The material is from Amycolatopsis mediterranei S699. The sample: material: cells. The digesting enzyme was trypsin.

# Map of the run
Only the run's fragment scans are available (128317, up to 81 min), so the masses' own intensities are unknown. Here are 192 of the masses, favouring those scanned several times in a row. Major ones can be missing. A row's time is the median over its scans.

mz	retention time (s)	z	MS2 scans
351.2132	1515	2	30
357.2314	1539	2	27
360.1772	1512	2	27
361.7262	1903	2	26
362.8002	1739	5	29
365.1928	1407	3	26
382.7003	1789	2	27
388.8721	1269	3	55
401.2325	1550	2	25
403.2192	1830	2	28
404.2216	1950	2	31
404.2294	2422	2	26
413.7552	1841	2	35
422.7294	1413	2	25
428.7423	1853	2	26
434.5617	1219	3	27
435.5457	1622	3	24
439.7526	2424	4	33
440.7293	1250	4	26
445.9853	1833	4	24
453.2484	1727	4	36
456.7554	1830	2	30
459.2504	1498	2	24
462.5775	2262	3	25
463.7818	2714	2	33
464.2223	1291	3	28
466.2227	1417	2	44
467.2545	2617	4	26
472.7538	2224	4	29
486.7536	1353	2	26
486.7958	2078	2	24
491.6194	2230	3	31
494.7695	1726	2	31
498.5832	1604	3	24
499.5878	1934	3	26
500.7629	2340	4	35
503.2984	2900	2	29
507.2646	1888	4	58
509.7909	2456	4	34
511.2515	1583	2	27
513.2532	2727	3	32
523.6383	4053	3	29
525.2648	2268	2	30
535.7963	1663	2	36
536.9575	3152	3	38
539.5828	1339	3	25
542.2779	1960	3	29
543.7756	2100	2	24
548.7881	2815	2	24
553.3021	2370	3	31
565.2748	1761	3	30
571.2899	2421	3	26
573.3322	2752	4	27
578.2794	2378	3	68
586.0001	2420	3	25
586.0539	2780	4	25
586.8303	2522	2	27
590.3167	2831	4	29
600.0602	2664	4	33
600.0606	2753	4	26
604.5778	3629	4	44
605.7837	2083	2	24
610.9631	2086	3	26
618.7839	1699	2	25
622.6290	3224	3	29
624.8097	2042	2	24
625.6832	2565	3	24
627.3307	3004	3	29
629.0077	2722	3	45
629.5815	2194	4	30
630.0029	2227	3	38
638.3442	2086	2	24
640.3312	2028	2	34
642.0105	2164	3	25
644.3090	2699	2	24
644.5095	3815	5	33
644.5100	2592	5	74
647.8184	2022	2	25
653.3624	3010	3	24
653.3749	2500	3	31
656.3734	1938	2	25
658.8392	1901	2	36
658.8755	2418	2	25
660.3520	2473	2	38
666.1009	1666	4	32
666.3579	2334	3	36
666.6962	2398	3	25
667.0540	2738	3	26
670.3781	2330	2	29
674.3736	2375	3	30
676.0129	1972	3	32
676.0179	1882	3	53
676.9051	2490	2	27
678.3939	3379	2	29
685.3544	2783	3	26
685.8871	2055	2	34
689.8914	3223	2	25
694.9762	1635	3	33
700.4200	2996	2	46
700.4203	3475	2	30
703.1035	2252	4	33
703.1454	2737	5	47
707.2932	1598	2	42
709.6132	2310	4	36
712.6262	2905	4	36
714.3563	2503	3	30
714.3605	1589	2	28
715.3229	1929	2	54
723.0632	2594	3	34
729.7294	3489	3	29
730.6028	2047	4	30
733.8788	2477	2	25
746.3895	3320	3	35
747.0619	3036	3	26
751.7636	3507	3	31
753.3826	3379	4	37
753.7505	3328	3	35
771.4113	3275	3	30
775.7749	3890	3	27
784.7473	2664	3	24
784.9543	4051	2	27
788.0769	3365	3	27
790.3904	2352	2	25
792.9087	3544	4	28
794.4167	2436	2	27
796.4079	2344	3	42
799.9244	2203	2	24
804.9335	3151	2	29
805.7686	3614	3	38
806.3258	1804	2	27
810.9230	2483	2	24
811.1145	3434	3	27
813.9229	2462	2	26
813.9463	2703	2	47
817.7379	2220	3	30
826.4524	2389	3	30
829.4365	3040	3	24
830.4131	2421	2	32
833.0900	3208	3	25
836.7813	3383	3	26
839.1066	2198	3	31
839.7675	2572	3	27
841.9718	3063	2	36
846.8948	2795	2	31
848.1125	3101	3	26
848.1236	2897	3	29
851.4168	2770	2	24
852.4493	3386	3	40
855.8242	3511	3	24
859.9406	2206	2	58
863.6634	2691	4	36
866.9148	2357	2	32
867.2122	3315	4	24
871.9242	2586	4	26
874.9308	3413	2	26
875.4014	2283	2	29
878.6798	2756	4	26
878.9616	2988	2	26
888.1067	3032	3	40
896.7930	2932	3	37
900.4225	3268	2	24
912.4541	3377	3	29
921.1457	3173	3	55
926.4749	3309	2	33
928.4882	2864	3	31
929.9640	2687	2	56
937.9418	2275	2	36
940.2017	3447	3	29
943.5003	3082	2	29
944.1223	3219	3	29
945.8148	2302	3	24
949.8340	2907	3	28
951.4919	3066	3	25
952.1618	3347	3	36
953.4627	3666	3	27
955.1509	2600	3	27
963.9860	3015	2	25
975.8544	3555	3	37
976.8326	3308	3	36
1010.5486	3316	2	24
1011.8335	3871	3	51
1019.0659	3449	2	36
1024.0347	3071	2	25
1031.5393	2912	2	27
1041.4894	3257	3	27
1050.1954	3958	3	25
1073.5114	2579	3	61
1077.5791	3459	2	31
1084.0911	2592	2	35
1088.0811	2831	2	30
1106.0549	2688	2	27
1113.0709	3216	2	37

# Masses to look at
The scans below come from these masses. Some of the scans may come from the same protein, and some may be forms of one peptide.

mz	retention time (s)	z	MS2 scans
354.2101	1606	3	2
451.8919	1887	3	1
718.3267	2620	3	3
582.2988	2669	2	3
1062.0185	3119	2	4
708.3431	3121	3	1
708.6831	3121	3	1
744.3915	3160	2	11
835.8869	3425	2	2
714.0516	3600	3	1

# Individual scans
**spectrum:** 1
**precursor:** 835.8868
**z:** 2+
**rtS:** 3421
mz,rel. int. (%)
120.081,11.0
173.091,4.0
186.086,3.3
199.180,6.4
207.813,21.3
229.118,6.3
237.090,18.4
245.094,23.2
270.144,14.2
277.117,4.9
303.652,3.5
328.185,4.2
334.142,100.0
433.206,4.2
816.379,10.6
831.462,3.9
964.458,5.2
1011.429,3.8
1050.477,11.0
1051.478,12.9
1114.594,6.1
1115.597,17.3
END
Interpretation: EVVFFADAETEVPM[+15.9949]A - 0.90
Source protein: YCII-related domain-containing protein (RAM_35290, A0A9R0P3I4)
Assigned peaks: 334.142 y3, 245.094 int PM[+15.9949], 237.090 y2, 270.144 y3-CH4SO, 120.081 imm. F, 229.118 b2, 328.185 b3, 433.206 y4, 173.091 y2-CH4SO

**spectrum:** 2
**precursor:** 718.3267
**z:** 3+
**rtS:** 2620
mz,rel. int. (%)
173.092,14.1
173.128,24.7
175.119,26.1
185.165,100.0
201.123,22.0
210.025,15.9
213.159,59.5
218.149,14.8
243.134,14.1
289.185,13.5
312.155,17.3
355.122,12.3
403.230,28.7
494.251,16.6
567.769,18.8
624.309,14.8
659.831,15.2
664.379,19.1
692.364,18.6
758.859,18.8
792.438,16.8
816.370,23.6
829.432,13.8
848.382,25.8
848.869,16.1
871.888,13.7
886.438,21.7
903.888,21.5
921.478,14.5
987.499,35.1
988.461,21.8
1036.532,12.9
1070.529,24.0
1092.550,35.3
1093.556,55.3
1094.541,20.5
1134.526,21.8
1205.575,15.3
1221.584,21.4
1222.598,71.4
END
Interpretation: LSEQDM[+15.9949]DAIM[+15.9949]TGHQEFIR - 0.99
Source protein: YCII-related domain-containing protein (RAM_35290, A0A9R0P3I4)
Assigned peaks: 987.499 y8, 175.119 y1, 848.382 y14++, 173.128 a2, 1070.529 y9-CH4SO, 816.370 y14-CH4SO++, 201.123 b2, 1134.526 y9, 886.438 y7, 903.888 y15-NH3++, 567.769 y9++, 692.364 y5, 312.155 b3-H2O, 494.251 y8++, 659.831 y11++, 624.309 y10++, 829.432 y6

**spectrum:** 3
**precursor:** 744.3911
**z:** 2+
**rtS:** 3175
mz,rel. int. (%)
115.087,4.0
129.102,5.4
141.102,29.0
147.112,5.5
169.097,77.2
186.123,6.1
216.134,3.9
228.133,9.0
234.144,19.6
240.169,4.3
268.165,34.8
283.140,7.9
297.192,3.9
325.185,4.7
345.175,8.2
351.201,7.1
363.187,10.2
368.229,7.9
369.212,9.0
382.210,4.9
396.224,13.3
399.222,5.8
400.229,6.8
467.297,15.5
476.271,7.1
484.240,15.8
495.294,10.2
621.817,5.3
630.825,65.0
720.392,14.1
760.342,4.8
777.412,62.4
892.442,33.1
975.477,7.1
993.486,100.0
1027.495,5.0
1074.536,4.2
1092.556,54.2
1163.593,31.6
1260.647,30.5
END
Interpretation: GGLPAVTDGPFLESK - 0.99
Source protein: YCII-related domain-containing protein (RAM_35290, A0A9R0P3I4)
Assigned peaks: 993.486 y9, 169.097 int PA, 630.825 y12++, 777.412 y7, 1092.556 y10, 268.165 int GLP, 892.442 y8, 1163.593 y11, 1260.647 y12, 141.102 int PA-CO, 234.144 y2, 484.240 int PAVTD, 467.297 a6, 720.392 y6, 396.224 b5, 363.187 y3, 495.294 b6, 369.212 int PAVT, 228.133 b3, 345.175 y3-H2O, 368.229 a5, 476.271 y4, 975.477 y9-H2O, 147.112 y1, 129.102 y1-H2O, 621.817 y12-H2O++, 325.185 b4, 1074.536 y10-H2O, 297.192 a4, 216.134 y2-H2O

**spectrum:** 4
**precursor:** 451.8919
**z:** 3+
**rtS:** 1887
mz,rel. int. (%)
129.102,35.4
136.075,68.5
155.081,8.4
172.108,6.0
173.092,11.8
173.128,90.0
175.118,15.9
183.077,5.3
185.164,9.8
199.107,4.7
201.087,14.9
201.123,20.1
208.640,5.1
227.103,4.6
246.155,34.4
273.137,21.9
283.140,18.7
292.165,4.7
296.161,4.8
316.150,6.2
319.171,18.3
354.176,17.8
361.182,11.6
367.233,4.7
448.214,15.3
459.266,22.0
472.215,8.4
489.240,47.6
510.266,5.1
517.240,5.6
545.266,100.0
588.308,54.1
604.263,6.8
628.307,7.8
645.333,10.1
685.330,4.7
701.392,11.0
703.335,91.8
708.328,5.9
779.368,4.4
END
Interpretation: unassigned
Seems to contain ions of: YKPGQAYPEGSR/3 at m/z 451.56, with 175.118 y1, 292.165 b2, 319.171 y3, 448.214 y4, 545.266 y5, 645.333 b6, 708.328 y6, 779.368 y7

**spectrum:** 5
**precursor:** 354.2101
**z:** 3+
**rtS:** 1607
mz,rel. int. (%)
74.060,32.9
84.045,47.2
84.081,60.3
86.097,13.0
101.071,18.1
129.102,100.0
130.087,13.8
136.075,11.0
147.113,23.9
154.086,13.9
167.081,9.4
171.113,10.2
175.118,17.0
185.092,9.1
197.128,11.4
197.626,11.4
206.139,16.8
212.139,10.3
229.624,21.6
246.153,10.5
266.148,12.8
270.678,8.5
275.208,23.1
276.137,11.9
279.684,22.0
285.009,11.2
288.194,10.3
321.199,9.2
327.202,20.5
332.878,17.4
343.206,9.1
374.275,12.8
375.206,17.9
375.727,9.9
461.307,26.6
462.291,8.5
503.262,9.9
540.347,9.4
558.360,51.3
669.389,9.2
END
Interpretation: M[+15.9949]KVQPSVKK - 0.99
Source protein: Large ribosomal subunit protein bL36 (rpmJ, A0A9R0U667)
Assigned peaks: 129.102 y1-H2O, 84.081 imm. K-NH3, 558.360 y5, 84.045 imm. Q-NH3, 74.060 y1++, 461.307 y4, 147.113 y1, 275.208 y2, 279.684 y5++, 101.071 imm. Q, 375.206 b3, 332.878 parent-CH4SO+++, 130.087 y1-NH3, 374.275 y3, 276.137 b2, 212.139 b2-CH4SO, 503.262 b4, 540.347 y5-H2O, 669.389 y6-NH3, 270.678 y5-H2O++

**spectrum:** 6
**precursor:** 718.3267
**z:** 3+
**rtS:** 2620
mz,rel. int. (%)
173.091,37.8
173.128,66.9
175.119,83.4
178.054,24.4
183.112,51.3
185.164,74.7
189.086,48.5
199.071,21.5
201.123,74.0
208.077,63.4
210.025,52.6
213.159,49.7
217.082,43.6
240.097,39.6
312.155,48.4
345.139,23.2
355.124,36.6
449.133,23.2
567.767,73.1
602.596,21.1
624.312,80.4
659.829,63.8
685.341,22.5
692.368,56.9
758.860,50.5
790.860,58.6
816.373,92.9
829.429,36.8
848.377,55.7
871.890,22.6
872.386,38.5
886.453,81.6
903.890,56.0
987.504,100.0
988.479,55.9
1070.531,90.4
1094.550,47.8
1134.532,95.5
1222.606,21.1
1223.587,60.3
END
The same precursor as scan 2 and at about the same time. Recurring here: scan 2's y6, y7, y8, y9, y9++, y10++, y11++ and y14++.
Interpretation: LSEQDM[+15.9949]DAIM[+15.9949]TGHQEFIR - 0.99
Source protein: YCII-related domain-containing protein (RAM_35290, A0A9R0P3I4)
Assigned peaks: 987.504 y8, 1134.532 y9, 816.373 y14-CH4SO++, 1070.531 y9-CH4SO, 175.119 y1, 886.453 y7, 624.312 y10++, 201.123 b2, 567.767 y9++, 173.128 a2, 659.829 y11++, 790.860 y13++, 692.368 y5, 903.890 y15-NH3++, 848.377 y14++, 183.112 b2-H2O, 758.860 y13-CH4SO++, 189.086 int SE-CO, 312.155 b3-H2O, 217.082 int SE, 829.429 y6, 345.139 int SEQ, 449.133 int DM[+15.9949]DA, 199.071 int SE-H2O

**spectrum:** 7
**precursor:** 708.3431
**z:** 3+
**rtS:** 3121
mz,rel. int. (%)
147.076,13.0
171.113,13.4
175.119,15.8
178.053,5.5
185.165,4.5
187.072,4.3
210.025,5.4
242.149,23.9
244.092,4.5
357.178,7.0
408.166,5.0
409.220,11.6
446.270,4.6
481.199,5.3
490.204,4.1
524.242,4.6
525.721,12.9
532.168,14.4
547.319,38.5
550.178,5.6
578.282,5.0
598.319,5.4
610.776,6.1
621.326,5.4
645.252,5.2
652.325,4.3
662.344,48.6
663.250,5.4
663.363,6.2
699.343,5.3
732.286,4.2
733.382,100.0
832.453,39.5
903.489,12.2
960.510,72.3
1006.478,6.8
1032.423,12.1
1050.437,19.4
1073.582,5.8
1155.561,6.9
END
Interpretation: ESGEM[+15.9949]ISTQALGAVADSSVVR - 0.90
Source protein: YCII-related domain-containing protein (RAM_35290, A0A9R0P3I4)
Assigned peaks: 733.382 y7, 960.510 y10, 662.344 y6, 832.453 y8, 547.319 y5, 242.149 int ALG, 1050.437 b10, 175.119 y1, 532.168 b5-H2O, 171.113 int LG, 903.489 y9, 1032.423 b10-H2O, 357.178 int AVAD, 550.178 b5, 645.252 b6-H2O, 187.072 int GE, 732.286 b7-H2O

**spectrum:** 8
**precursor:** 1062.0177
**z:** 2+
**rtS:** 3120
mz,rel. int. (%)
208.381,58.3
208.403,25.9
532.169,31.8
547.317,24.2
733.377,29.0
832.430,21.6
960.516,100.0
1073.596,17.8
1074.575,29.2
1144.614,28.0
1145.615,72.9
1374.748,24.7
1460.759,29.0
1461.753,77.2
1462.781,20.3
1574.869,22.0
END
The same neutral mass as scan 7, in a different charge state and at about the same time. Shared peaks include scan 7's y5, y7 and y10.
Interpretation: ESGEM[+15.9949]ISTQALGAVADSSVVR - 0.90
Source protein: YCII-related domain-containing protein (RAM_35290, A0A9R0P3I4)
Assigned peaks: 960.516 y10, 532.169 b5-H2O, 1460.759 y15, 733.377 y7, 1144.614 y12, 547.317 y5, 1073.596 y11

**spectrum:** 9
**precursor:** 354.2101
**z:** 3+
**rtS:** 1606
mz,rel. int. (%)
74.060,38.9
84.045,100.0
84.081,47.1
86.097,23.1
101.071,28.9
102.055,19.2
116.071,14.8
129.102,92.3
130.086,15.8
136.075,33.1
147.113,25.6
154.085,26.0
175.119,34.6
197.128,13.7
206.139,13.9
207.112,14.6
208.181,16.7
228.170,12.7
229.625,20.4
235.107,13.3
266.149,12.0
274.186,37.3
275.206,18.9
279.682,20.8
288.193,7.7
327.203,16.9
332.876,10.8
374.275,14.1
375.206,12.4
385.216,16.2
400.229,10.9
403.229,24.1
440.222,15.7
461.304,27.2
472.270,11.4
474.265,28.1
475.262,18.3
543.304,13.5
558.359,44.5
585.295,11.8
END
Same precursor as scan 5 and at about the same time. The peaks in common include scan 5's b3, y1, y1++, y2, y3, y4, y5 and y5++.
Interpretation: M[+15.9949]KVQPSVKK - 0.99
Source protein: Large ribosomal subunit protein bL36 (rpmJ, A0A9R0U667)
Assigned peaks: 84.045 imm. Q-NH3, 129.102 y1-H2O, 84.081 imm. K-NH3, 558.359 y5, 74.060 y1++, 101.071 imm. Q, 461.304 y4, 147.113 y1, 279.682 y5++, 275.206 y2, 130.086 y1-NH3, 374.275 y3, 375.206 b3, 332.876 parent-CH4SO+++

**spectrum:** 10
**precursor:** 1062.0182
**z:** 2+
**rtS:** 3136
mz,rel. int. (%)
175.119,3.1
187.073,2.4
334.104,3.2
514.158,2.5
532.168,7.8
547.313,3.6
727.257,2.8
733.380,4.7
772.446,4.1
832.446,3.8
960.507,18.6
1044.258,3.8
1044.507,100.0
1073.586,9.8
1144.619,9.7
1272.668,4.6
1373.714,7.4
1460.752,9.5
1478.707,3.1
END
Same precursor as scan 8 and at about the same time. Shared peaks include scan 8's y5, y7, y10, y11, y12 and y15.
Interpretation: ESGEM[+15.9949]ISTQALGAVADSSVVR - 0.99
Source protein: YCII-related domain-containing protein (RAM_35290, A0A9R0P3I4)
Assigned peaks: 960.507 y10, 1073.586 y11, 1144.619 y12, 1460.752 y15, 532.168 b5-H2O, 1373.714 y14, 733.380 y7, 1272.668 y13, 832.446 y8, 547.313 y5, 334.104 int GEM[+15.9949], 175.119 y1

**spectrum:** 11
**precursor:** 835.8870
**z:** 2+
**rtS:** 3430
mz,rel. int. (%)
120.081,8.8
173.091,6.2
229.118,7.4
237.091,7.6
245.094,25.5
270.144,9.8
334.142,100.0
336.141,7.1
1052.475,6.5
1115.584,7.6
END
The same precursor as scan 1 and at about the same time. Shared peaks include that scan's b2, y2 and y3.
Interpretation: EVVFFADAETEVPM[+15.9949]A - 0.60
Source protein: YCII-related domain-containing protein (RAM_35290, A0A9R0P3I4), if the peptide is right
Assigned peaks: 334.142 y3, 245.094 int PM[+15.9949], 270.144 y3-CH4SO, 120.081 imm. F, 237.091 y2, 229.118 b2, 173.091 y2-CH4SO

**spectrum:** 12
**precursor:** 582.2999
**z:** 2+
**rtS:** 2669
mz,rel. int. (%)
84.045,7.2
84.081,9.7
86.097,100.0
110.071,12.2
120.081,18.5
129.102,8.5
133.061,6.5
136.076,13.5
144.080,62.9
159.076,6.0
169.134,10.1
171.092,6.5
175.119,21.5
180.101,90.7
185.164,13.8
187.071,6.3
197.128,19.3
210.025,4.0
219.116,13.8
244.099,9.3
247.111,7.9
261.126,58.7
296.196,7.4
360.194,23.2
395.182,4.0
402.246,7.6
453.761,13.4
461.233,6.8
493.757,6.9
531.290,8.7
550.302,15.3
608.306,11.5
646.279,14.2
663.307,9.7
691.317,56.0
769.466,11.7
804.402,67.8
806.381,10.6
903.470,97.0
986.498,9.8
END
Interpretation: IM[+15.9949]VIC[+57.0215]ENLR - 0.99
Source protein: Large ribosomal subunit protein bL36 (rpmJ, A0A9R0U667)
Assigned peaks: 86.097 imm. L/I, 903.470 y7, 804.402 y6, 261.126 b2, 691.317 y5, 360.194 b3, 175.119 y1, 197.128 b2-CH4SO, 550.302 parent-CH4SO++, 219.116 int M[+15.9949]V-CO, 531.290 y4, 247.111 int M[+15.9949]V, 402.246 y3, 296.196 b3-CH4SO, 84.045 imm. E-H2O

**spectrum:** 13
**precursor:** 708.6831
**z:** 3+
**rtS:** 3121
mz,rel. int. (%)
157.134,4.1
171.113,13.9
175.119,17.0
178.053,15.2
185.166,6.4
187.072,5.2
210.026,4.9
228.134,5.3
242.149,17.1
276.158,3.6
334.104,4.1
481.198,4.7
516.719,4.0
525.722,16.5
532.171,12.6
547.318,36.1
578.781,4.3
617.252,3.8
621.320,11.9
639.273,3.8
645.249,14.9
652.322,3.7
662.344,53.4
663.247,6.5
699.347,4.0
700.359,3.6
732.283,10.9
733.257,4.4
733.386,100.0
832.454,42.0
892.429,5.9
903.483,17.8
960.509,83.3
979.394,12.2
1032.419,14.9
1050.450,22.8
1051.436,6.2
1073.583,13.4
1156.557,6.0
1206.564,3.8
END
Interpretation: ESGEM[+15.9949]ISTQALGAVADSSVVR at M+1 - 0.90
Source protein: YCII-related domain-containing protein (RAM_35290, A0A9R0P3I4)
Assigned peaks: 733.386 y7, 960.509 y10, 662.344 y6, 832.454 y8, 547.318 y5, 1050.450 b10, 903.483 y9, 242.149 int ALG, 175.119 y1, 645.249 b6-H2O, 1032.419 b10-H2O, 171.113 int LG, 1073.583 y11, 532.171 b5-H2O, 979.394 b9, 732.283 b7-H2O, 228.134 int GAV, 187.072 int GE, 334.104 int GEM[+15.9949]

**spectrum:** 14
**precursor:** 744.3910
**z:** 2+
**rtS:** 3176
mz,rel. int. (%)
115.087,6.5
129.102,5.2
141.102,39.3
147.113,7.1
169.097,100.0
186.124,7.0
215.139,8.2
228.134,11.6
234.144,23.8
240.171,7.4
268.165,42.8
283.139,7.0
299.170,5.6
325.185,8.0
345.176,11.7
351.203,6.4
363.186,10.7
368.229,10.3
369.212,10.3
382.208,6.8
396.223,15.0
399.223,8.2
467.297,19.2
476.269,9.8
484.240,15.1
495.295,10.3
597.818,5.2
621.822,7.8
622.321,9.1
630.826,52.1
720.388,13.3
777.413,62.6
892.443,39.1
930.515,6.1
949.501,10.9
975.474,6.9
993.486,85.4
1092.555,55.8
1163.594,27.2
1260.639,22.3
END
Same precursor as scan 3 and at about the same time. Recurring here: scan 3's y6, y7, y8, y9, y10, y11, y12 and y12++.
Interpretation: GGLPAVTDGPFLESK - 0.99
Source protein: YCII-related domain-containing protein (RAM_35290, A0A9R0P3I4)
Assigned peaks: 169.097 int PA, 993.486 y9, 777.413 y7, 1092.555 y10, 630.826 y12++, 268.165 int GLP, 141.102 int PA-CO, 892.443 y8, 1163.594 y11, 234.144 y2, 1260.639 y12, 467.297 a6, 484.240 int PAVTD, 396.223 b5, 720.388 y6, 345.176 y3-H2O, 228.134 b3, 363.186 y3, 368.229 a5, 369.212 int PAVT, 495.295 b6, 476.269 y4, 622.321 y12-H2O++ 13C, 325.185 b4, 621.822 y12-H2O++, 147.113 y1, 975.474 y9-H2O, 129.102 y1-H2O

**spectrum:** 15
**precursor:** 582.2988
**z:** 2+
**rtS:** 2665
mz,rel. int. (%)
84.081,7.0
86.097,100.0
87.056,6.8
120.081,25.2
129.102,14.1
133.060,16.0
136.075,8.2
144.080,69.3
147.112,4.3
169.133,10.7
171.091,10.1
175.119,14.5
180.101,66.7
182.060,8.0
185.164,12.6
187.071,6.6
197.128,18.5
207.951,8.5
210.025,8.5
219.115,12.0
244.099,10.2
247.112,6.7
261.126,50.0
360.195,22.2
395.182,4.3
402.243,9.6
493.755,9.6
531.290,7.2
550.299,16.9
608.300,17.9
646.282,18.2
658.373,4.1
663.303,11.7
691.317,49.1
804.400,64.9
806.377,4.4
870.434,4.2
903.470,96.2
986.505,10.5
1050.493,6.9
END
The same precursor as scan 12 and at about the same time. Recurring here: that scan's b2, b3, y1, y3, y4, y5, y6 and y7.
Interpretation: IM[+15.9949]VIC[+57.0215]ENLR - 0.99
Source protein: Large ribosomal subunit protein bL36 (rpmJ, A0A9R0U667)
Assigned peaks: 86.097 imm. L/I, 903.470 y7, 804.400 y6, 261.126 b2, 691.317 y5, 360.195 b3, 197.128 b2-CH4SO, 550.299 parent-CH4SO++, 175.119 y1, 219.115 int M[+15.9949]V-CO, 986.505 y8-CH4SO, 402.243 y3, 531.290 y4, 87.056 imm. N, 247.112 int M[+15.9949]V

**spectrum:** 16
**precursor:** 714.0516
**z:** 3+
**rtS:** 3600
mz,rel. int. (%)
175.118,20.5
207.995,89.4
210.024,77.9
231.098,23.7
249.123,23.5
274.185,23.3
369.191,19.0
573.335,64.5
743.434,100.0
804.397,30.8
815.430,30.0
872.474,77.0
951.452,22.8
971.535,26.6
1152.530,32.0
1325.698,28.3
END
Interpretation: AVELAAM[+15.9949]IPDAAVEGLGIEVR - 0.90
Source protein: YCII-related domain-containing protein (RAM_35290, A0A9R0P3I4)
Assigned peaks: 743.434 y7, 872.474 y8, 573.335 y5, 815.430 b8, 1325.698 y13, 971.535 y9, 274.185 y2, 175.118 y1

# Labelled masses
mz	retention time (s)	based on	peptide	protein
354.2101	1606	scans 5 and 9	M[+15.9949]KVQPSVKK	rpmJ
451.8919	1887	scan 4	unlabelled	-
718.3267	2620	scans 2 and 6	LSEQDM[+15.9949]DAIM[+15.9949]TGHQEFIR	YCII-related domain-containing protein (A0A9R0P3I4)
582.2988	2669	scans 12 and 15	IM[+15.9949]VIC[+57.0215]ENLR	rpmJ
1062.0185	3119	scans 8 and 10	ESGEM[+15.9949]ISTQALGAVADSSVVR	YCII-related domain-containing protein (A0A9R0P3I4)
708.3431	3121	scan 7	ESGEM[+15.9949]ISTQALGAVADSSVVR	YCII-related domain-containing protein (A0A9R0P3I4)
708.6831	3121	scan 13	ESGEM[+15.9949]ISTQALGAVADSSVVR at M+1	YCII-related domain-containing protein (A0A9R0P3I4)
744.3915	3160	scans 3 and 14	GGLPAVTDGPFLESK	YCII-related domain-containing protein (A0A9R0P3I4)
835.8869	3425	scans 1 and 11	EVVFFADAETEVPM[+15.9949]A	YCII-related domain-containing protein (A0A9R0P3I4)
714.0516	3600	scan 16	AVELAAM[+15.9949]IPDAAVEGLGIEVR	YCII-related domain-containing protein (A0A9R0P3I4)

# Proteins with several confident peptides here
- Scans 1, 2, 3, 6, 7, 8, 10, 13, 14 and 16: 5 peptides of YCII-related domain-containing protein (RAM_35290, A0A9R0P3I4). These scans cover residues 17-34, 38-58, 61-75 and 92-127 of its 127 residues. Scan 11 may belong here too.
- Scans 5, 9, 12 and 15: 2 peptides of Large ribosomal subunit protein bL36 (rpmJ, A0A9R0U667). These scans cover residues 1-9 and 23-31 of its 37 residues.